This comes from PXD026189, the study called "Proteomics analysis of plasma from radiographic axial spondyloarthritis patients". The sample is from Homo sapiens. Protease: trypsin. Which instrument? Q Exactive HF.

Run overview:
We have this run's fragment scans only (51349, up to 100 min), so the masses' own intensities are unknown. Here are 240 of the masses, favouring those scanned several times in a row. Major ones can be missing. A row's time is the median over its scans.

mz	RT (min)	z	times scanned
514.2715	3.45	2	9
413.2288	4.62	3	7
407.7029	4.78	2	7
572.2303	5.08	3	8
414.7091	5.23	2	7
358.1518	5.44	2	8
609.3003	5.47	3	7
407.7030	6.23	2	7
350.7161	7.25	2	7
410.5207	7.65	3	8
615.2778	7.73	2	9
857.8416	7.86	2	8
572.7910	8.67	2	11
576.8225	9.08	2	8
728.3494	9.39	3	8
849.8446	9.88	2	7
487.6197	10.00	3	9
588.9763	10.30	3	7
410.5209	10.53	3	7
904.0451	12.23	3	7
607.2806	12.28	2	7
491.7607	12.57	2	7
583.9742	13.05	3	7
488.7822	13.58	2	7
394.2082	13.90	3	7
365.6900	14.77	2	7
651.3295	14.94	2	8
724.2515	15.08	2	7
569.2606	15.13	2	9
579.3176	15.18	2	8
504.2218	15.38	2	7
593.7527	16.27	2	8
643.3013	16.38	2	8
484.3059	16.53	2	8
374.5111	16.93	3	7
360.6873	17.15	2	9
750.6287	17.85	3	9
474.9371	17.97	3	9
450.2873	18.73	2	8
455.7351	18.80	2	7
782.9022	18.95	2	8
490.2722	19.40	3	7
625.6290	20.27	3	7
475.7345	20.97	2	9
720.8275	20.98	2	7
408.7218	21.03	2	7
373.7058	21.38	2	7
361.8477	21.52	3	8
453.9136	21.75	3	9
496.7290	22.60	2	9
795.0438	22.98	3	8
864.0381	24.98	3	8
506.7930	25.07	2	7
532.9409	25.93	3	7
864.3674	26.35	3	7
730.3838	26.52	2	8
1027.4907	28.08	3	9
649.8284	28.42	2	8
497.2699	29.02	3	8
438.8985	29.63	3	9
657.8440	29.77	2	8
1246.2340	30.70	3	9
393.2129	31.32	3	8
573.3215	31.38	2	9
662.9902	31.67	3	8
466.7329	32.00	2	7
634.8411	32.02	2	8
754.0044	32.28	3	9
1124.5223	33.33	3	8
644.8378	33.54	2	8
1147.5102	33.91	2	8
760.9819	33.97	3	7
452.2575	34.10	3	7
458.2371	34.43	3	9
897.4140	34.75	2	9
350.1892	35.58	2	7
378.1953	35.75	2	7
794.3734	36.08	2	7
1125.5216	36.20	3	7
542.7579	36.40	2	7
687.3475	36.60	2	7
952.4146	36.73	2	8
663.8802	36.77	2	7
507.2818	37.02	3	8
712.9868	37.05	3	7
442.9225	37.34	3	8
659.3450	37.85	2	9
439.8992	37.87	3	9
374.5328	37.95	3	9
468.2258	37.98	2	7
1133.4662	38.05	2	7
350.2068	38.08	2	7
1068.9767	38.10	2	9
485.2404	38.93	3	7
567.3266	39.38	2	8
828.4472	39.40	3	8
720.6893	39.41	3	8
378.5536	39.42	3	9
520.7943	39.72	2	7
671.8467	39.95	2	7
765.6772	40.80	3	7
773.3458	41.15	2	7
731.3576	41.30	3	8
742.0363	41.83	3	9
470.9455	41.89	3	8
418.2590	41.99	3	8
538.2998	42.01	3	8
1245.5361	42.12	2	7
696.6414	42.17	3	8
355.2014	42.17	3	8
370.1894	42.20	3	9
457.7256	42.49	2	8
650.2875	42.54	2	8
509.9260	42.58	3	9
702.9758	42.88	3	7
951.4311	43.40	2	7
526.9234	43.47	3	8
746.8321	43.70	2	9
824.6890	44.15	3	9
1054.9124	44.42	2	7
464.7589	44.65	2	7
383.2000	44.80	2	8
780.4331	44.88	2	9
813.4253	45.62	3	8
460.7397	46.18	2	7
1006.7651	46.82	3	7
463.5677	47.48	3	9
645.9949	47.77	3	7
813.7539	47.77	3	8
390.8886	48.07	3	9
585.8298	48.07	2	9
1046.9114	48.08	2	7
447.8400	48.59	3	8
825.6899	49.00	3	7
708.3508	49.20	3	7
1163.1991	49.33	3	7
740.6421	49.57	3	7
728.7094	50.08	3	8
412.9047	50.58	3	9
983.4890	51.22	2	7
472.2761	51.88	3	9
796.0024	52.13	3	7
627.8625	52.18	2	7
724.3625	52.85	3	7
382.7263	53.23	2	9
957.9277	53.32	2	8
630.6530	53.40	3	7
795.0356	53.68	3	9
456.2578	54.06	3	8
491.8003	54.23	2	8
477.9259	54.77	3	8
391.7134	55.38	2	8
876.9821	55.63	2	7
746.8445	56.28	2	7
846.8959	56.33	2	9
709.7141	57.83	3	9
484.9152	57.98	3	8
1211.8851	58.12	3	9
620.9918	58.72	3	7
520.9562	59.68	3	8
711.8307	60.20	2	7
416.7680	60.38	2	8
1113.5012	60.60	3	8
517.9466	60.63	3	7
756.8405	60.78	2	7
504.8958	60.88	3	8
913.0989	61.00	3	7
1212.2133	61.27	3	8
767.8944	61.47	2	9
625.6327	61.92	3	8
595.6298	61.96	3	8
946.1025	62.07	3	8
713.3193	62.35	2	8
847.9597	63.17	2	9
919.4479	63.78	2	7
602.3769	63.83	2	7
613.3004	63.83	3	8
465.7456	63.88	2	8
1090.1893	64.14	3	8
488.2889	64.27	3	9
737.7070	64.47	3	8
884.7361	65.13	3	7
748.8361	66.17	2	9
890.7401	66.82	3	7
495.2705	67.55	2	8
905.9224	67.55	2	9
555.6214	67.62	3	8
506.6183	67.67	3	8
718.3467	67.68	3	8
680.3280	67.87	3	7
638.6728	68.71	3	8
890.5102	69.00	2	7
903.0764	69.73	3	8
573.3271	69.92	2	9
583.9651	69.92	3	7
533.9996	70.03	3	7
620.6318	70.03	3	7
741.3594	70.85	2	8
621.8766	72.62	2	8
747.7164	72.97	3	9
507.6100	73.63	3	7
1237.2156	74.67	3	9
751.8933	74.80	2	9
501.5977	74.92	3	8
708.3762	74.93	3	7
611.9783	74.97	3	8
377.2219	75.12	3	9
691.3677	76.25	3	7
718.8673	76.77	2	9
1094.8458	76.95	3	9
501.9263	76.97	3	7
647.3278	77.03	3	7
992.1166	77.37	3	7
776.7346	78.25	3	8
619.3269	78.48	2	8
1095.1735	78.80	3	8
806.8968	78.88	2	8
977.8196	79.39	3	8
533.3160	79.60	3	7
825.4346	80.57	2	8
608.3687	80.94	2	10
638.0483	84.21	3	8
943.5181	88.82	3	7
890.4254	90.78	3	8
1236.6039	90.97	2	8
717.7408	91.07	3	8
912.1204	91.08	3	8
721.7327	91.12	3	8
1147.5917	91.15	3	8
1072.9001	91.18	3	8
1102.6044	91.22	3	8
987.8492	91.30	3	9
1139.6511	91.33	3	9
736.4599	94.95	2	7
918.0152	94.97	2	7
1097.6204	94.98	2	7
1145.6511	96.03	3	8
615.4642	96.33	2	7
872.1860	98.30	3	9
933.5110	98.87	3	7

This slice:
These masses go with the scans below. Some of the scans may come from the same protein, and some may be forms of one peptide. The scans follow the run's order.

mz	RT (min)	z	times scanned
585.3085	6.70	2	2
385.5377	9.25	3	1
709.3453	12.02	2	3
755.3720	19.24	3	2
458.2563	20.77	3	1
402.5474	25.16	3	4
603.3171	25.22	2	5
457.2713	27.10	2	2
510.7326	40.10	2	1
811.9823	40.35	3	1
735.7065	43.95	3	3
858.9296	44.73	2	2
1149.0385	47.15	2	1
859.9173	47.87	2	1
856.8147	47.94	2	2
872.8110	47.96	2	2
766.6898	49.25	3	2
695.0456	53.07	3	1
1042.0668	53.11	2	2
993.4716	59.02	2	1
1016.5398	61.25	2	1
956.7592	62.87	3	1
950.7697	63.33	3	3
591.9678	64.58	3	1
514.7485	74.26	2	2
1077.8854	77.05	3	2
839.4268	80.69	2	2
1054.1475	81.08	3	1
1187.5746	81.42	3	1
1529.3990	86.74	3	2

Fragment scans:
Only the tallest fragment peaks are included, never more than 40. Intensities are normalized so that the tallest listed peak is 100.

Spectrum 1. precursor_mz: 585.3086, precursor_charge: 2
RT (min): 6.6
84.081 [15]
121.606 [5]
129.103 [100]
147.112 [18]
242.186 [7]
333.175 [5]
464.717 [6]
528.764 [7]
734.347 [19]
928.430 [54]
Peptide: LKGHC[Carbamidomethyl]QLGQ[Deamidated]K
Match confidence: 90%
Other possibilities: LKGHC[Carbamidomethyl]Q[Deamidated]LGQK 5%
Localization is not certain.
Fragment ions for the first candidate: immonium K-NH3 84.081, y1-H2O 129.103, y1 147.112, b2 242.186, y3 333.175, y8++ 464.717, y9++ 528.764, y6 734.347, y8 928.430

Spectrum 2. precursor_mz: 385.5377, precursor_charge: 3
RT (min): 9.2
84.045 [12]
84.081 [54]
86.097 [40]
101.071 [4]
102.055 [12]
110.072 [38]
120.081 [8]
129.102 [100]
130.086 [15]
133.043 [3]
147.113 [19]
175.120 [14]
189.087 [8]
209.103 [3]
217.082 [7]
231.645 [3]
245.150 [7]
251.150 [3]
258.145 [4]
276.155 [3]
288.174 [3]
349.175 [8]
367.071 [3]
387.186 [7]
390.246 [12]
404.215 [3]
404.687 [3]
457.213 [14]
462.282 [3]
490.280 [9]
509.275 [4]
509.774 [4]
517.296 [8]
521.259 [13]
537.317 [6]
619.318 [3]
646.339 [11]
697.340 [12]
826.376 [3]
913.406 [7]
Peptide: LKSEC[Carbamidomethyl]FSKR
Match confidence: 99%
Fragment ions: immonium E-H2O 84.045, immonium K-NH3 84.081, immonium L/I 86.097, immonium E 102.055, immonium F 120.081, immonium C(cam) 133.043, y1 175.120, y5++ 349.175, y3 390.246, y6-H2O++ 404.687, y7++ 457.213, y8++ 521.259, y4 537.317, y5 697.340, y6 826.376, y7 913.406

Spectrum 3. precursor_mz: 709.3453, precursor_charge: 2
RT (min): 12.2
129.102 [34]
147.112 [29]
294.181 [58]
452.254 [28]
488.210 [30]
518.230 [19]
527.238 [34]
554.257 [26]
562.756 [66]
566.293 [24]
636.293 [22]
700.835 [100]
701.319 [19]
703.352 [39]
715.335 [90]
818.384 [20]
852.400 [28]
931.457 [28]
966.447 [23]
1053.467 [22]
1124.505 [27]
Peptide: RSENIN[Deamidated]HNSAFK
Match confidence: 80%
Other possibilities: RSEN[Deamidated]INHNSAFK 15%
Localization is not certain.
Fragment ions for the first candidate: y1-H2O 129.102, y1 147.112, y2 294.181, y4 452.254, b9-H2O++ 518.230, b9++ 527.238, b10++ 562.756, y5 566.293, b11++ 636.293, parent-NH3++ 700.835, y6 703.352, b6 715.335, y7 818.384, b7 852.400, y8 931.457, b8 966.447, b9 1053.467, b10 1124.505

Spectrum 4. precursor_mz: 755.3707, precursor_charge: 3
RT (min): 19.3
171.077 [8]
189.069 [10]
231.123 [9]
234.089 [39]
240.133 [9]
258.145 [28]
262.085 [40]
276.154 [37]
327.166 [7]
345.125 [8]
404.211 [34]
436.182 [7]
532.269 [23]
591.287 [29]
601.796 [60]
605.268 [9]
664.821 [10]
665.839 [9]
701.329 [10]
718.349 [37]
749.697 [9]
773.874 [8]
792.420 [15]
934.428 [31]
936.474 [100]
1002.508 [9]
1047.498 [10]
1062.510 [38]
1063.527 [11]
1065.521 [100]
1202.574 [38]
Peptide: C[Carbamidomethyl]TTNKLSEKHEGSFIQGAEK
Match confidence: 99%
Fragment ions: a2 234.089, y2-H2O 258.145, b2 262.085, y2 276.154, b3-H2O 345.125, y4 404.211, y5 532.269, b10-H2O++ 591.287, y11++ 601.796, b5 605.268, b11++ 664.821, y12++ 665.839, b6-NH3 701.329, b6 718.349, parent-NH3+++ 749.697, y14++ 773.874, y7 792.420, b8 934.428, y9 936.474, y10-H2O 1047.498, b9 1062.510, y10 1065.521, y11 1202.574

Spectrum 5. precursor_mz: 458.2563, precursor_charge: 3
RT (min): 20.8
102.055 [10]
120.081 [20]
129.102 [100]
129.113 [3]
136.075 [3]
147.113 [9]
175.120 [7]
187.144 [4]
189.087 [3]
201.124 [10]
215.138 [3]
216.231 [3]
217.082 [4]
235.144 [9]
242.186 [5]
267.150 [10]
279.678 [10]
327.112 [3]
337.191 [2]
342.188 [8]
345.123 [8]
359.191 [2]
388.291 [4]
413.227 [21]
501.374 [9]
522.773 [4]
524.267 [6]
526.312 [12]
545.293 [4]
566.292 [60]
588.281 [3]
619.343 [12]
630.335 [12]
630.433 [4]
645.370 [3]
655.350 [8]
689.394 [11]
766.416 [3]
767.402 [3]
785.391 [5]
Peptide: LKSELEDNIRR
Match confidence: 95%
Fragment ions: immonium E 102.055, immonium R 129.113, y1 175.120, b2 242.186, y4++ 279.678, y5++ 337.191, b6-NH3++ 342.188, y8++ 522.773, y9++ 566.292, y10++ 630.335, y6-NH3 785.391

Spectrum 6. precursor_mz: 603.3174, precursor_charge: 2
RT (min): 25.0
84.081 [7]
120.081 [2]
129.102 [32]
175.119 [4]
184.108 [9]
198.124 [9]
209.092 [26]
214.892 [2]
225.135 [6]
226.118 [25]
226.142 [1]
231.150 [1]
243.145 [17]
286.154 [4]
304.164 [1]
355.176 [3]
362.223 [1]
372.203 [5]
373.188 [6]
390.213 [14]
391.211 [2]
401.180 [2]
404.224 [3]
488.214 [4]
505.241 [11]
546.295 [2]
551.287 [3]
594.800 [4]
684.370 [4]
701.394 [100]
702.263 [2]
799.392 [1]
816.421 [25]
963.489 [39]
Peptide: NKFDPSLTQR
Match confidence: 99%
Fragment ions: immonium K-NH3 84.081, immonium F 120.081, y1 175.119, b2-H2O 225.135, b2-NH3 226.118, b2 243.145, y2-NH3 286.154, b3-H2O 372.203, b3-NH3 373.188, b3 390.213, y3 404.224, b4-NH3 488.214, b4 505.241, y9++ 546.295, parent-NH3++ 594.800, y6-NH3 684.370, y6 701.394, y7-NH3 799.392, y7 816.421, y8 963.489

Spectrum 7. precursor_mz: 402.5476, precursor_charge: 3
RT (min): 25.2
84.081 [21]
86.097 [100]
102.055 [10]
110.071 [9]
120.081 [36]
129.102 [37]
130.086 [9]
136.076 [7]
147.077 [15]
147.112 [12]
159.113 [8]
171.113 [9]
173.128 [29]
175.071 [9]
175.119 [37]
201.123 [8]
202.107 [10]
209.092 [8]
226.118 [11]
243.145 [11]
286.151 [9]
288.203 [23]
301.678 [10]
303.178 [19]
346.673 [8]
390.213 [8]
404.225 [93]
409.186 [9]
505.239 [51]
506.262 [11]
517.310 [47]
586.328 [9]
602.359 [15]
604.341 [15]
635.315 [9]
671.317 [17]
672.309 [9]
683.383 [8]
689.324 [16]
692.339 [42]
The same neutral mass as scan 6, at another charge and at about the same time. The peaks in common include that scan's b2, b3, b4, y1 and y3.
Peptide: NKFDPSLTQR
Match confidence: 98%
Fragment ions: immonium K-NH3 84.081, immonium L/I 86.097, immonium F 120.081, internal SL-CO 173.128, y1 175.119, internal SL 201.123, b2-NH3 226.118, b2 243.145, y2-NH3 286.151, y2 303.178, b3 390.213, y3 404.225, b4 505.239, y4 517.310, y5-H2O 586.328, y5 604.341, b6-H2O 671.317, y6-H2O 683.383, b6 689.324

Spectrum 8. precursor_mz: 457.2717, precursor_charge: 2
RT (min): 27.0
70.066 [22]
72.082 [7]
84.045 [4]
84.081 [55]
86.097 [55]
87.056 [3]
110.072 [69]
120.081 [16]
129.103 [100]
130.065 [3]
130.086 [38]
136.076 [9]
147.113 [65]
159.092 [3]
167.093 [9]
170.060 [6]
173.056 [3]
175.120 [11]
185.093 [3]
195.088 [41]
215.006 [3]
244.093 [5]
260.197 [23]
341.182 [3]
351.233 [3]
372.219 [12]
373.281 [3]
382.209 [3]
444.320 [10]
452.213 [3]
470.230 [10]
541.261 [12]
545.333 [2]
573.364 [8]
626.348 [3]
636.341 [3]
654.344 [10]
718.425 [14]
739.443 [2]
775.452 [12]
Peptide: [Gln->pyro-Glu]-QTKEALLK
Match confidence: 99%
Fragment ions: a1 84.045, immonium K-NH3 84.081, immonium L/I 86.097, y1-H2O 129.103, y1-NH3 130.086, y1 147.113, a2 185.093, y2 260.197, b3 341.182, y6++ 351.233, y3 373.281, y4 444.320, b4-H2O 452.213, b4 470.230, b5 541.261, y5 573.364, a6 626.348, b6-H2O 636.341, b6 654.344

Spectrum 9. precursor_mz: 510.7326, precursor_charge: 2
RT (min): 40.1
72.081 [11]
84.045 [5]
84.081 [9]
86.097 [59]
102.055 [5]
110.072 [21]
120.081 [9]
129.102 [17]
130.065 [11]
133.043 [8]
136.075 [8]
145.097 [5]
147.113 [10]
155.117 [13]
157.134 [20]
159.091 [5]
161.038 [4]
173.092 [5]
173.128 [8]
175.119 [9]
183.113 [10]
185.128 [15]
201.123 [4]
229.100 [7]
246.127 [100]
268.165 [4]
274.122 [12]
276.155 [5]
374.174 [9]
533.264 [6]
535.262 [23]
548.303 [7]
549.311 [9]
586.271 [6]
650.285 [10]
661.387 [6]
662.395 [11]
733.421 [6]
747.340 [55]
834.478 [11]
Peptide: C[Carbamidomethyl]LPDGTW[Oxidation]R
Match confidence: 65%
Fragment ions: immonium L/I 86.097, a1 133.043, immonium W 159.091, y1 175.119, a2 246.127, b2 274.122, y6++ 374.174, y4 535.262, y5 650.285, y6 747.340

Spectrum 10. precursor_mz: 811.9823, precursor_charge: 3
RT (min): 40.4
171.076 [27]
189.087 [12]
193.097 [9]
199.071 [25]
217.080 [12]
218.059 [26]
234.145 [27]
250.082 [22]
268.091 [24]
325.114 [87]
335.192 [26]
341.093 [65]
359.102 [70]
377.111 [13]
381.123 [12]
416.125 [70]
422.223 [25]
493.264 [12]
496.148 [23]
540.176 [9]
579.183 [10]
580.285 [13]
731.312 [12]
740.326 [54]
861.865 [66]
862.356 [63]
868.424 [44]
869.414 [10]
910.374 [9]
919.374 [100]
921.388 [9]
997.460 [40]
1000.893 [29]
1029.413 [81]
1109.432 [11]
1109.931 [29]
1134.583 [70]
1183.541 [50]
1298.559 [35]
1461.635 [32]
Peptide: ESC[Carbamidomethyl]GYDTC[Carbamidomethyl]YDWEKC[Carbamidomethyl]SASTSK
Match confidence: 99%
Fragment ions: a2 189.087, b2-H2O 199.071, b2 217.080, internal C[Carbamidomethyl]G 218.059, y2 234.145, y3 335.192, b3-H2O 359.102, b3 377.111, internal C[Carbamidomethyl]GY 381.123, b4-H2O 416.125, y4 422.223, y5 493.264, internal C[Carbamidomethyl]GYD 496.148, internal YDTC[Carbamidomethyl] 540.176, b5-H2O 579.183, y6 580.285, y12++ 731.312, y7 740.326, y14++ 861.865, y8 868.424, y15-H2O++ 910.374, y15++ 919.374, y9 997.460, y16++ 1000.893, y17++ 1029.413, y18++ 1109.432, y18++ M+1 1109.931, y10 1183.541, y11 1298.559, y12 1461.635

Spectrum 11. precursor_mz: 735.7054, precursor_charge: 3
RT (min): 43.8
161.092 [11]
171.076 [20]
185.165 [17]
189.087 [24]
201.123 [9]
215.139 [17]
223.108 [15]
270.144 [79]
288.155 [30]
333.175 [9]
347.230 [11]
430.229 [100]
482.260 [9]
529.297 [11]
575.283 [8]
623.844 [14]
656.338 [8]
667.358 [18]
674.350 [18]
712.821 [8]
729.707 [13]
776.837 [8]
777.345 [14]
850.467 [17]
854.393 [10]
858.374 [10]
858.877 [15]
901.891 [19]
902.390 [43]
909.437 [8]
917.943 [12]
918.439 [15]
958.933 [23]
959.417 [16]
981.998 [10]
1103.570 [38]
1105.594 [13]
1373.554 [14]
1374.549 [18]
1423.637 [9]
Peptide: ELKEQQ[Deamidated]DSPGNKDFLQSLK
Match confidence: 45%
Other possibilities: ELKEQ[Deamidated]QDSPGNKDFLQSLK 40%
Localization is not certain.
Fragment ions for the first candidate: a2 215.139, y3 347.230, b4-H2O 482.260, y11++ 623.844, y12++ 667.358, parent-H2O+++ 729.707, y7 850.467, b7-H2O 854.393, y16-NH3++ 909.437, y16++ 917.943, y16++ M+1 918.439, y17++ 981.998

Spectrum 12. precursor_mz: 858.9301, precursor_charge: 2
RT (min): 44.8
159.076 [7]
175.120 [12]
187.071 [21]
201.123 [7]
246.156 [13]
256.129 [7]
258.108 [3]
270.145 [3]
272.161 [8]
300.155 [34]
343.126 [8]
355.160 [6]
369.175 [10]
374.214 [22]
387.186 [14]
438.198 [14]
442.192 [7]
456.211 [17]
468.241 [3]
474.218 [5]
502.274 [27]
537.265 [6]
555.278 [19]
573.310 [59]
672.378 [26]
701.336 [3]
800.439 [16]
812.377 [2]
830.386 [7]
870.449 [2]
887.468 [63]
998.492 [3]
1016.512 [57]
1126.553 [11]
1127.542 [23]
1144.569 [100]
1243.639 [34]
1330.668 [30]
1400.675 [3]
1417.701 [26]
Peptide: DALSSVQESQVAQQAR
Match confidence: 99%
Fragment ions: a2 159.076, y1 175.120, b2 187.071, internal LS 201.123, y2 246.156, internal QE 258.108, a3 272.161, b3 300.155, b4-H2O 369.175, y3 374.214, b4 387.186, b5-H2O 456.211, b5 474.218, y4 502.274, b6-H2O 555.278, y5 573.310, y6 672.378, y7 800.439, b8-H2O 812.377, b8 830.386, y8-NH3 870.449, y8 887.468, y9-H2O 998.492, y9 1016.512, y11 1243.639, y12 1330.668, y13-NH3 1400.675, y13 1417.701

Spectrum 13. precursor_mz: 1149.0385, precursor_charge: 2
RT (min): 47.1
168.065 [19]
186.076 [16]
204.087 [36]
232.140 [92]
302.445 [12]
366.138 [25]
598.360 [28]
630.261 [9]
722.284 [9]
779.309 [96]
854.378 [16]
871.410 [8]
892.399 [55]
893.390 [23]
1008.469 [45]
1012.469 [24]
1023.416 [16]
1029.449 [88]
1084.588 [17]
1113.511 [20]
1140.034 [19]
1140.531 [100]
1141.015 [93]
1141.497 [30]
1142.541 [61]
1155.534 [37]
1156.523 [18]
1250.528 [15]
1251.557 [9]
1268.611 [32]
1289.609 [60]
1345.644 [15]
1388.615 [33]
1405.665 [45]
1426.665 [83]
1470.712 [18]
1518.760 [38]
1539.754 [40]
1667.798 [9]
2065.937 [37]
Peptide: C[Carbamidomethyl]LNNQQLHFLHIGSC[Carbamidomethyl]QDGR
Match confidence: 99%
Fragment ions: y2 232.140, b5 630.261, y6 722.284, y7 779.309, b7-NH3 854.378, b7 871.410, y8 892.399, b8 1008.469, y17++ 1012.469, y9 1029.449, parent-H2O++ 1140.034, parent-NH3++ 1140.531, y10 1142.541, b9 1155.534, b10 1268.611, y11 1289.609, b11 1405.665, y12 1426.665, b12 1518.760, y13 1539.754, y14 1667.798, b17 2065.937

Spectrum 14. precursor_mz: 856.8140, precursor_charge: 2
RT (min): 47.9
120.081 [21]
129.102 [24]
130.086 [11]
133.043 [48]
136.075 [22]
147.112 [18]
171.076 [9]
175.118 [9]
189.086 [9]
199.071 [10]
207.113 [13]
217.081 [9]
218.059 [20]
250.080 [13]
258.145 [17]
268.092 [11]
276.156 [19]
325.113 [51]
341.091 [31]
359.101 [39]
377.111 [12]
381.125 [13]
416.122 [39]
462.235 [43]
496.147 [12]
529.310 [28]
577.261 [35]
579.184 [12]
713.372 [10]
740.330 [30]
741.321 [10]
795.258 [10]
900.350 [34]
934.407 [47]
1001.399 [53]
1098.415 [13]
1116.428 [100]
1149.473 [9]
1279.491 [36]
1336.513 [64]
Relative to scan 10, the neutral mass is about 721.31 Da lighter. Shared peaks include that scan's b2 and b3. Shifted by that mass: scan 10's y8 to 147.112 (y1 here), y9 to 276.156 (y2 here), y10 to 462.235 (y3 here), y11 to 577.261 (y4 here), y12 to 740.330 (y5 here).
Peptide: ESC[Carbamidomethyl]GYDTC[Carbamidomethyl]YDWEK
Match confidence: 99%
Fragment ions: y1-H2O 129.102, y1-NH3 130.086, immonium C(cam) 133.043, immonium Y 136.075, y1 147.112, a2 189.086, b2-H2O 199.071, b2 217.081, internal C[Carbamidomethyl]G 218.059, y2-H2O 258.145, y2 276.156, b3-H2O 359.101, b3 377.111, internal C[Carbamidomethyl]GY 381.125, b4-H2O 416.122, y3 462.235, internal C[Carbamidomethyl]GYD 496.147, y4 577.261, b5-H2O 579.184, y5 740.330, b7-H2O 795.258, y6 900.350, y7 1001.399, y8-H2O 1098.415, y8 1116.428, y9 1279.491, y10 1336.513

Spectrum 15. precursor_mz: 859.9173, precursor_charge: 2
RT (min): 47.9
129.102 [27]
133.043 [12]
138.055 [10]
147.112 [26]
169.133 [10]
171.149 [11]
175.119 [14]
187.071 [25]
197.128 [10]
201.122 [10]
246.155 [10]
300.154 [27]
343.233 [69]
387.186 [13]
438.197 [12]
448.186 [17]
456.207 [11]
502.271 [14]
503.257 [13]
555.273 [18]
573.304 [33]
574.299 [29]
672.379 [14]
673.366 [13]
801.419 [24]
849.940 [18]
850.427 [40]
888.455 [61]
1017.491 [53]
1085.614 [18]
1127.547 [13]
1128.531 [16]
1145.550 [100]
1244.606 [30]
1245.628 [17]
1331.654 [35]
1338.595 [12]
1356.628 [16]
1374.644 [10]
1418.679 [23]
Peptide: DALSSVQESQVAQ[Deamidated]QAR via the M+1 peak
Match confidence: 90%
Fragment ions: y1 175.119, b2 187.071, internal LS 201.122, y2 246.155, b3 300.154, b4 387.186, b5-H2O 456.207, y4 503.257, b6-H2O 555.273, y5 574.299, y6 673.366, y7 801.419, y8 888.455, y9 1017.491, y10-H2O 1127.547, y10-NH3 1128.531, y10 1145.550, y11 1244.606, y12 1331.654, y13 1418.679

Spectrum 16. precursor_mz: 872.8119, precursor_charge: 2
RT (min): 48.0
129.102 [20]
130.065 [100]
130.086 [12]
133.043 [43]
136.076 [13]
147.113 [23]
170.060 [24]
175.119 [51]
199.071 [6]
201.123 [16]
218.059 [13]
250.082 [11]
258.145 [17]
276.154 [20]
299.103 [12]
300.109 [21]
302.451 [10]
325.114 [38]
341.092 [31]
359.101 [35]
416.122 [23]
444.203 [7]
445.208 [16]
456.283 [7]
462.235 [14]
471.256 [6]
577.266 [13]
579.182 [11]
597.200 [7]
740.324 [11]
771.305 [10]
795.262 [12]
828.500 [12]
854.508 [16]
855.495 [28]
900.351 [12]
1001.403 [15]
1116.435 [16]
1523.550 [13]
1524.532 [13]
Peptide: no confident match

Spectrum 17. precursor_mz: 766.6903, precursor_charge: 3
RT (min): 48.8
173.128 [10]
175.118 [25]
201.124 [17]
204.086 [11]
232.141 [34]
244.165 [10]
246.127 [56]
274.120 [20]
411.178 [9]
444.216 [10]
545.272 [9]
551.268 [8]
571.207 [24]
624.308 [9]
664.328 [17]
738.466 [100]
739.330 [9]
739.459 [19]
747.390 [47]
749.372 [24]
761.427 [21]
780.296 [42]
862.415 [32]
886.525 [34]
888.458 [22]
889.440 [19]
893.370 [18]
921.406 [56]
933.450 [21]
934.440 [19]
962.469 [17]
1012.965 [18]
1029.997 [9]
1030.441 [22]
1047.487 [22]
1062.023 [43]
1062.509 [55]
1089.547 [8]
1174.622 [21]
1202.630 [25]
Compared with scan 13, this peptide measures about 0.99 Da heavier. Recurring here: that scan's y2. Shifted by that mass, divided by the ion's charge: that scan's y7 to 780.296, y8 to 893.370, y9 to 1030.441, y17++ to 1012.965.
Peptide: C[Carbamidomethyl]LNNQQLHFLHIGSC[Carbamidomethyl]Q[Deamidated]DGR
Match confidence: 85%
Fragment ions: y1 175.118, y2 232.141, a2 246.127, b2 274.120, y7 780.296, y8 893.370, y17++ 1012.965, y9 1030.441

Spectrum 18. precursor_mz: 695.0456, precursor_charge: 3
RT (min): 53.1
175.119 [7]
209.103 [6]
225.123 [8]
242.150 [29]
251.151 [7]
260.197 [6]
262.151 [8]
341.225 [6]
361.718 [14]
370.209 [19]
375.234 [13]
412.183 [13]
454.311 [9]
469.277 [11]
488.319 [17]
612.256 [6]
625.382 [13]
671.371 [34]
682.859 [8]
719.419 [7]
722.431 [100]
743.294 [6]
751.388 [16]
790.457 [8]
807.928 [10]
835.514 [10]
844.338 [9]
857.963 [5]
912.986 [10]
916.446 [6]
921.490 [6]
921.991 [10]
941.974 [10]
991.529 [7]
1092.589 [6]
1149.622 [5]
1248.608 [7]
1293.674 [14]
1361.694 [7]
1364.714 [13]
Peptide: LQQVLHAGSGPC[Carbamidomethyl]LPHLLSR
Match confidence: 99%
Fragment ions: y1 175.119, internal HA 209.103, b2-NH3 225.123, b2 242.150, internal LH 251.151, y2 262.151, y6++ 361.718, b3 370.209, y3 375.234, b4 469.277, y4 488.319, y5 625.382, y13++ 682.859, b6 719.419, y6 722.431, y14++ 751.388, b7 790.457, y15++ 807.928, y7 835.514, y17-NH3++ 912.986, y17++ 921.490, y17++ M+1 921.991, b10 991.529, y9 1092.589, y10 1149.622, b12 1248.608, y12 1293.674, b13 1361.694, y13 1364.714

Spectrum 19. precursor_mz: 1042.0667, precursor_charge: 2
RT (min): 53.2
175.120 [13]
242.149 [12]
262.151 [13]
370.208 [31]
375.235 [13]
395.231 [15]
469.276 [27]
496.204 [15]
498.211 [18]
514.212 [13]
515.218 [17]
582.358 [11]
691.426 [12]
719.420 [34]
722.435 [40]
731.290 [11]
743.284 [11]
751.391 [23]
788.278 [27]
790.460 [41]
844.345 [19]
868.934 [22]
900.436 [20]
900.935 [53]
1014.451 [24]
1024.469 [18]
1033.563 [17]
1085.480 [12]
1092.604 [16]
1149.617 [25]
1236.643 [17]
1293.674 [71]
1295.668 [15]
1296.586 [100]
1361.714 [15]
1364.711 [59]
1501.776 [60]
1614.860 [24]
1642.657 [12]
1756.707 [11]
The same neutral mass as scan 18, in a different charge state and at about the same time. The peaks in common include that scan's y2, y3, y6, y9, y10, y12, y13 and y14++.
Peptide: LQQVLHAGSGPC[Carbamidomethyl]LPHLLSR
Match confidence: 99%
Fragment ions: y1 175.120, b2 242.149, y2 262.151, b3 370.208, y3 375.235, b4 469.276, b5 582.358, a6 691.426, b6 719.420, y6 722.435, y14++ 751.391, b7 790.460, parent-NH3++ 1033.563, y9 1092.604, y10 1149.617, y11 1236.643, y12 1293.674, b13 1361.714, y13 1364.711, y14 1501.776, y15 1614.860

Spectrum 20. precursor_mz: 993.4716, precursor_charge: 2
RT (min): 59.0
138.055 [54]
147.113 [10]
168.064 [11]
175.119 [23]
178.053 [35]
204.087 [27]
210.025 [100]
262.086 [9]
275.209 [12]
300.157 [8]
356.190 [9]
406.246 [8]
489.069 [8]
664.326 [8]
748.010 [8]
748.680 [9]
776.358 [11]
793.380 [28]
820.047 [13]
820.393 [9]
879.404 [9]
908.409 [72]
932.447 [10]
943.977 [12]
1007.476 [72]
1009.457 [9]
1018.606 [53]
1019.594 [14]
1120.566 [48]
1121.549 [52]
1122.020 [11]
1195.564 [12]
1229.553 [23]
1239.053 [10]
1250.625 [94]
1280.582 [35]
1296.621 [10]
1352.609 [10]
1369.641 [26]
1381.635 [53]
Peptide: QEFSITC[Carbamidomethyl]LVDEEEMKK
Match confidence: 90%
Fragment ions: y1 147.113, y2 275.209, y3 406.246, y5 664.326, y6-NH3 776.358, y6 793.380, y7 908.409, y8 1007.476, y9 1120.566, y10 1280.582, y11 1381.635

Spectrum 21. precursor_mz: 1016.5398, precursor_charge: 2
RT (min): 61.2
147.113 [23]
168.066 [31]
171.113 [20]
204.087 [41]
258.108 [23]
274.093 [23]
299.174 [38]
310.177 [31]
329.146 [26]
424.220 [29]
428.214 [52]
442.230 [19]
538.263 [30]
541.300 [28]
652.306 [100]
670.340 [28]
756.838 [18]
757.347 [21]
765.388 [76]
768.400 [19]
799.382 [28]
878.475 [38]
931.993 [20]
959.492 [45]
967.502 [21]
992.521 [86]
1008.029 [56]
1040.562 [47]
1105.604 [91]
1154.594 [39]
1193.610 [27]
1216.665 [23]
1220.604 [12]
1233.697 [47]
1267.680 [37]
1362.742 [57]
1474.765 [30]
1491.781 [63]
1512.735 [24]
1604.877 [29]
Peptide: VAQELEEKLNILNNNYK
Match confidence: 99%
Fragment ions: y1 147.113, b2 171.113, internal QE 258.108, b3 299.174, y2 310.177, internal AQE 329.146, y3 424.220, b4 428.214, internal AQEL 442.230, y4 538.263, b5 541.300, y5 652.306, b6 670.340, y6 765.388, b7 799.382, y7 878.475, y8 992.521, parent-NH3++ 1008.029, b9 1040.562, y9 1105.604, b10 1154.594, y10-NH3 1216.665, y10 1233.697, b11 1267.680, y11 1362.742, y12-NH3 1474.765, y12 1491.781, y13 1604.877

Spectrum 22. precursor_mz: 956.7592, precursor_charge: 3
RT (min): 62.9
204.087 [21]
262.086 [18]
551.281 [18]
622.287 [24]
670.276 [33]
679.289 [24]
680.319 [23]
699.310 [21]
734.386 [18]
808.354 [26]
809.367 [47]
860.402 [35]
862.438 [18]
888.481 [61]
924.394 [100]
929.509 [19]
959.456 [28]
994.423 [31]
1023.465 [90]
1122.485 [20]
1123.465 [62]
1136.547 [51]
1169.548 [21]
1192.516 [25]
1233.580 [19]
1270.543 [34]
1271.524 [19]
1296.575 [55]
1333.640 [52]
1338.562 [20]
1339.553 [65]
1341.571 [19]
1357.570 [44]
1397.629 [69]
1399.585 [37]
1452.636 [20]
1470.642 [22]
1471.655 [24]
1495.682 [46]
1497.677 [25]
Peptide: ADVQAHGEGQ[Deamidated]EFSITC[Carbamidomethyl]LVDEEEM[Oxidation]KK via the M+1 peak
Match confidence: 90%
Fragment ions: internal TC[Carbamidomethyl] 262.086, y4 551.281, b6 622.287, b13-H2O++ 670.276, b13++ 679.289, y5 680.319, y11++ 699.310, b8 808.354, y6 809.367, y7-CH4SO 860.402, y7 924.394, b10 994.423, y8 1023.465, b11 1123.465, y9 1136.547, b12 1270.543, y10 1296.575, b13-H2O 1339.553, b13 1357.570, y11 1397.629, b14-H2O 1452.636, b14 1470.642, b14 M+1 1471.655

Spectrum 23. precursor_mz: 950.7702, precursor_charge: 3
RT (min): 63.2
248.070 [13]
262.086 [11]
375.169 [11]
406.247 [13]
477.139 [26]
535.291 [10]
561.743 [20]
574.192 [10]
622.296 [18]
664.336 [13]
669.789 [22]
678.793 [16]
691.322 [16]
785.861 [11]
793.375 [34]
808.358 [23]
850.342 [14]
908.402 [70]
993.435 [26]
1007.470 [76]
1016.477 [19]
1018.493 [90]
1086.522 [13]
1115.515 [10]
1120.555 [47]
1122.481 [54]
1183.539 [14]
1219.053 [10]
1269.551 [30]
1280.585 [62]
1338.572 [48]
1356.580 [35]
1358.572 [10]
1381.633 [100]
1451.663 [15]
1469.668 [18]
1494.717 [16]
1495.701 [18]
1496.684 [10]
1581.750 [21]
Relative to scan 20, this peptide measures about 864.36 Da heavier. Shared peaks include that scan's y3, y5, y6, y7, y8, y9, y10 and y11.
Peptide: ADVQAHGEGQEFSITC[Carbamidomethyl]LVDEEEMKK
Match confidence: 99%
Fragment ions: internal TC[Carbamidomethyl] 262.086, internal ITC[Carbamidomethyl] 375.169, y3 406.247, y4 535.291, b11++ 561.743, b6 622.296, y5 664.336, b13-H2O++ 669.789, b13++ 678.793, y11++ 691.322, b15++ 785.861, y6 793.375, b8 808.358, y7 908.402, b10 993.435, y8 1007.470, y9 1120.555, b11 1122.481, y20++ 1183.539, y21++ 1219.053, b12 1269.551, y10 1280.585, b13-H2O 1338.572, b13 1356.580, y11 1381.633, b14-H2O 1451.663, b14 1469.668, y12 1494.717, y13 1581.750

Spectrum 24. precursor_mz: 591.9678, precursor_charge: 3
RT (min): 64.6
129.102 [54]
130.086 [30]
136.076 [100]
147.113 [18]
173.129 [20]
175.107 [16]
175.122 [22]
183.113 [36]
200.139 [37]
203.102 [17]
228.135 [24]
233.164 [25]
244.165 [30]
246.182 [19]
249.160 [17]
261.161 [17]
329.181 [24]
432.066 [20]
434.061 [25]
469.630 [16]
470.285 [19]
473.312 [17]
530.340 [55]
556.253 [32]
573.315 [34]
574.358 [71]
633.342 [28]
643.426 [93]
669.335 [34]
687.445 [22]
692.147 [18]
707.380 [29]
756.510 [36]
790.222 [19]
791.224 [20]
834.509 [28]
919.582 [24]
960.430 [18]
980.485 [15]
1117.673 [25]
Peptide: TTVSNVKM[Oxidation]DILSYMR
Match confidence: 90%
Fragment ions: immonium Y 136.076, a2 175.107, y1 175.122, b2 203.102, y4 556.253, y5 669.335, y8-CH4SO 980.485

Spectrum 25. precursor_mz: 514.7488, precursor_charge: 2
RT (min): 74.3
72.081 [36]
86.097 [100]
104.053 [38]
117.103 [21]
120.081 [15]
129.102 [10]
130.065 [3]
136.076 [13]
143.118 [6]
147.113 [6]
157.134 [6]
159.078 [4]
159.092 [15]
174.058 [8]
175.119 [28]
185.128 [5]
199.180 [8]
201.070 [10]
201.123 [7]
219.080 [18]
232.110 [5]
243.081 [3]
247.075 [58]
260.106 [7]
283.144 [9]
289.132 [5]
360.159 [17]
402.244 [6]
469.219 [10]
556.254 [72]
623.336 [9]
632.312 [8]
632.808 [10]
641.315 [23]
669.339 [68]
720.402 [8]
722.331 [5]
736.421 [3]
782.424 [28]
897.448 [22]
Compared with scan 24, this peptide measures about 745.40 Da lighter. Shared peaks include scan 24's y1, y4 and y5.
Peptide: MDILSYMR
Match confidence: 99%
Fragment ions: immonium L/I 86.097, immonium M 104.053, immonium Y 136.076, y1 175.119, internal LS 201.123, a2 219.080, b2 247.075, y2-NH3 289.132, b3 360.159, y3 469.219, y4 556.254, y5 669.339, y6 782.424, y7 897.448

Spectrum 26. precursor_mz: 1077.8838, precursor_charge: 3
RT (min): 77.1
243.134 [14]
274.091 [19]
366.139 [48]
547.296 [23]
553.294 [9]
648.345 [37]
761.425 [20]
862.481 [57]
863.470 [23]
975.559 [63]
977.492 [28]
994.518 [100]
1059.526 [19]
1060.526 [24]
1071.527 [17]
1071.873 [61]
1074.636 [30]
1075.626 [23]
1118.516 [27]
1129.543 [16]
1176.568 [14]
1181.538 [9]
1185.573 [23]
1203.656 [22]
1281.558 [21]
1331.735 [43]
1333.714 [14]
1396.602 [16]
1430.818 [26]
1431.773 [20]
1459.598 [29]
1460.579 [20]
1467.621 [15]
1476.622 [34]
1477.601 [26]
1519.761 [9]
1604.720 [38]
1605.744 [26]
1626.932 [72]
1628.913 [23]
Peptide: QGDVEC[Carbamidomethyl]QRTEC[Carbamidomethyl]IKPVVQEVLTITPFQR via the M+1 peak
Match confidence: 90%
Fragment ions: y4 547.296, y5 648.345, y6 761.425, y7 862.481, y8 975.559, parent-H2O+++ 1071.527, parent-NH3+++ 1071.873, y9 1074.636, b20-NH3++ 1176.568, y10 1203.656, y11 1331.735, y12 1430.818, b12-NH3 1459.598, b12 1476.622, b26-H2O++ 1519.761, b13 1604.720, y14 1626.932

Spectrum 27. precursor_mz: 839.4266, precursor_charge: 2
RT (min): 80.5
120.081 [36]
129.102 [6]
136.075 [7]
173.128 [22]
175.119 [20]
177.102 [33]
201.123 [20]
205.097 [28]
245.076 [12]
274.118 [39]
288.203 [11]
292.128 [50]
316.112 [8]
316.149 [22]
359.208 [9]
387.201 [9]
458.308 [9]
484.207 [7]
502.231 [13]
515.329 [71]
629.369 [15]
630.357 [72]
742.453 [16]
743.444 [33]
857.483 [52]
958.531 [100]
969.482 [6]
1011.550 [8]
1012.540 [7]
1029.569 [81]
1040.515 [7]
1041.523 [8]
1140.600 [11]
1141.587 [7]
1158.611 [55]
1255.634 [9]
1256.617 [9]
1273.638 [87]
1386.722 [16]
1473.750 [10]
Peptide: GFSLDEATNLN[Deamidated]GGLLR
Match confidence: 95%
Fragment ions: immonium F 120.081, internal SL-CO 173.128, y1 175.119, a2 177.102, internal SL 201.123, b2 205.097, internal DE 245.076, b3-H2O 274.118, y2 288.203, b3 292.128, internal DEA 316.112, internal SLD 316.149, b4-H2O 387.201, y4 458.308, b5-H2O 502.231, y5 515.329, y6 630.357, y7 743.444, y8 857.483, y9 958.531, y10-H2O 1011.550, y10-NH3 1012.540, y10 1029.569, y11-H2O 1140.600, y11-NH3 1141.587, y11 1158.611, y12-H2O 1255.634, y12-NH3 1256.617, y12 1273.638, y13 1386.722, y14 1473.750

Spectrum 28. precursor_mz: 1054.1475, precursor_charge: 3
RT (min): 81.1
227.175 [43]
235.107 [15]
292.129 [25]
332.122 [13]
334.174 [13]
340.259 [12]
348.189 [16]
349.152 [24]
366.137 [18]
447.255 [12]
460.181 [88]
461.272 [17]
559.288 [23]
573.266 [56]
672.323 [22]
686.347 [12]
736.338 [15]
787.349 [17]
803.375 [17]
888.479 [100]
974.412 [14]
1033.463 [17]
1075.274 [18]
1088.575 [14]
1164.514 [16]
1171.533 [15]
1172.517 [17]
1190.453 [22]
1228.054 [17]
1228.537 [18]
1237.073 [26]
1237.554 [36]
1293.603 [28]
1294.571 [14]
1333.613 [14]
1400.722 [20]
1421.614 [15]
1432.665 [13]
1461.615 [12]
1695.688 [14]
Peptide: LLDGDLTSDPSYFQNVTGC[Carbamidomethyl]SN[Deamidated]YYNFLR
Match confidence: 15%
Other possibilities: LLDGDLTSDPSYFQNVTGC[Carbamidomethyl]SNYYN[Deamidated]FLR 10%
Localization is not certain.
Fragment ions for the first candidate: b2 227.175, y19-H2O++ 1164.514, y9 1237.554, y10 1294.571

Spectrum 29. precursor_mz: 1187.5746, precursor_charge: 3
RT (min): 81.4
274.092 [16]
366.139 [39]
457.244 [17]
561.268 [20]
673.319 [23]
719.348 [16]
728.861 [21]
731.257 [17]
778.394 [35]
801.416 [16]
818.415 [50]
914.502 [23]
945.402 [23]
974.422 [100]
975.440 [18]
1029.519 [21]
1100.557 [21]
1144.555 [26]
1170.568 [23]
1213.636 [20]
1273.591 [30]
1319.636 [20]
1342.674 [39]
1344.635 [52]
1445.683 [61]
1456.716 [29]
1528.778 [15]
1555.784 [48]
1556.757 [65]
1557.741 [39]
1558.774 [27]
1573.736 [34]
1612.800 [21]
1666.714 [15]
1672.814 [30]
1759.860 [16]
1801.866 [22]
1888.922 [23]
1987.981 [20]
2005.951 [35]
Peptide: TSNPYRVPANLENVGFEVQTAEDDLKTDFYK
Match confidence: 99%
Fragment ions: y3 457.244, y5 673.319, b6 719.348, b13++ 728.861, b14++ 778.394, y6 801.416, b7 818.415, y7 914.502, y8 1029.519, b10 1100.557, y9 1144.555, b11 1213.636, y10 1273.591, b12 1342.674, y11 1344.635, y12 1445.683, b13 1456.716, b14 1555.784, y13 1573.736, b15 1612.800, y14 1672.814, b16 1759.860, y15 1801.866, b17 1888.922, b18 1987.981, y17 2005.951

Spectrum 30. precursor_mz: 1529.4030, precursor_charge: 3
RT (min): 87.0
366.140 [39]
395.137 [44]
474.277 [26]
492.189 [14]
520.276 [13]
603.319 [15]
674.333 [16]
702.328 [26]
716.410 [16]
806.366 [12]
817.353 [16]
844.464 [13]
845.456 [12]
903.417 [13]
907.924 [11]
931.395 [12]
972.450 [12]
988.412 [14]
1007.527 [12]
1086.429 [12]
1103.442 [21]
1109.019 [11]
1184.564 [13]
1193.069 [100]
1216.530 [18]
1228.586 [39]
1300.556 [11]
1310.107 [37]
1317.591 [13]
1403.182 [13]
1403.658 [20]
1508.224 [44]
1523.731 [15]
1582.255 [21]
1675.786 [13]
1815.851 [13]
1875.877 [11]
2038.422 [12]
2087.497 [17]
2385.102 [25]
Peptide: LLTM[Oxidation]AGIFDC[Carbamidomethyl]W[Trp->Kynurenin]EPPEGGDVLYSYTIITVDSC[Carbamidomethyl]KGLSDIHHR
Match confidence: 30%
Fragment ions: b6 603.319, b7 716.410, b8-H2O 845.456, y27-NH3++ 1508.224, y13 1523.731, b21 2385.102

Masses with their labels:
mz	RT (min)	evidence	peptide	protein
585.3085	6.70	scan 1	LKGHC[Carbamidomethyl]QLGQ[Deamidated]K (site uncertain)	C6
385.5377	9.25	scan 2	LKSEC[Carbamidomethyl]FSKR	ATRN
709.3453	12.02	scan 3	RSENIN[Deamidated]HNSAFK (site uncertain)	C6
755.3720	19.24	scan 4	C[Carbamidomethyl]TTNKLSEKHEGSFIQGAEK	C6
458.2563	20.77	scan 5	LKSELEDNIRR	APOL1
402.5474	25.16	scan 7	NKFDPSLTQR	SERPINF2
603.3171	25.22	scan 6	NKFDPSLTQR	SERPINF2
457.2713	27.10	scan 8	[Gln->pyro-Glu]-QTKEALLK	ITIH1
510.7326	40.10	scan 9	C[Carbamidomethyl]LPDGTW[Oxidation]R (uncertain)	C6, if the peptide is right
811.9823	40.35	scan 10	ESC[Carbamidomethyl]GYDTC[Carbamidomethyl]YDWEKC[Carbamidomethyl]SASTSK	C6
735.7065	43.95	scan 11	ELKEQQ[Deamidated]DSPGNKDFLQSLK (site uncertain)	SERPINF2
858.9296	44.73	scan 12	DALSSVQESQVAQQAR	APOC3
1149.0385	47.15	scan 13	C[Carbamidomethyl]LNNQQLHFLHIGSC[Carbamidomethyl]QDGR	C6
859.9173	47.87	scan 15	DALSSVQESQVAQ[Deamidated]QAR via the M+1 peak	APOC3
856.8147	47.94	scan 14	ESC[Carbamidomethyl]GYDTC[Carbamidomethyl]YDWEK	C6
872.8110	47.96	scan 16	unknown	-
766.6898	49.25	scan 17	C[Carbamidomethyl]LNNQQLHFLHIGSC[Carbamidomethyl]Q[Deamidated]DGR	C6
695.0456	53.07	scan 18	LQQVLHAGSGPC[Carbamidomethyl]LPHLLSR	SERPINF2
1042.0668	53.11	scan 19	LQQVLHAGSGPC[Carbamidomethyl]LPHLLSR	SERPINF2
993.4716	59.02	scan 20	QEFSITC[Carbamidomethyl]LVDEEEMKK	ITIH1
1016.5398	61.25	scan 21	VAQELEEKLNILNNNYK	APOL1
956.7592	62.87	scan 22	ADVQAHGEGQ[Deamidated]EFSITC[Carbamidomethyl]LVDEEEM[Oxidation]KK via the M+1 peak	ITIH1
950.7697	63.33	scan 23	ADVQAHGEGQEFSITC[Carbamidomethyl]LVDEEEMKK	ITIH1
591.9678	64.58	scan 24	TTVSNVKM[Oxidation]DILSYMR	GPX3
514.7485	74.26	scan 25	MDILSYMR	GPX3
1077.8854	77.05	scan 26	QGDVEC[Carbamidomethyl]QRTEC[Carbamidomethyl]IKPVVQEVLTITPFQR via the M+1 peak	C6
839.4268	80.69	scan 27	GFSLDEATNLN[Deamidated]GGLLR	ITIH1
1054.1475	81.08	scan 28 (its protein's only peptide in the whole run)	LLDGDLTSDPSYFQNVTGC[Carbamidomethyl]SN[Deamidated]YYNFLR (only a guess)	CPVL, if the peptide is right (rests on one peptide)
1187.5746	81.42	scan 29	TSNPYRVPANLENVGFEVQTAEDDLKTDFYK	C6
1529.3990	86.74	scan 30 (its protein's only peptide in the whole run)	LLTM[Oxidation]AGIFDC[Carbamidomethyl]W[Trp->Kynurenin]EPPEGGDVLYSYTIITVDSC[Carbamidomethyl]KGLSDIHHR (only a guess)	HMCES, if the peptide is right (rests on one peptide)

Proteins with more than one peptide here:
- Scans 1, 3, 4, 10, 13, 14, 17, 26 and 29: 8 peptides of Complement component C6 (C6, P13671). These scans cover residues 226-256, 289-300, 420-439, 694-720, 769-778, 823-841 and 860-879 of its 934 residues. Scan 9 may belong here too.
- Scans 5 and 21: 2 peptides of Apolipoprotein L1 (APOL1, O14791). These scans cover residues 147-157 and 374-390 of its 398 residues.
- Scans 6, 7, 11, 18 and 19: 3 peptides of Alpha-2-antiplasmin (SERPINF2, P08697). These scans cover residues 132-150, 243-252 and 443-461 of its 491 residues.
- Scans 8, 20, 22, 23 and 27: 4 peptides of Inter-alpha-trypsin inhibitor heavy chain H1 (ITIH1, P19827). These scans cover residues 310-317, 361-376 and 525-549 of its 911 residues.
- Scans 24 and 25: 2 peptides of Glutathione peroxidase 3 (GPX3, P22352). These scans cover residues 202-216 of its 226 residues.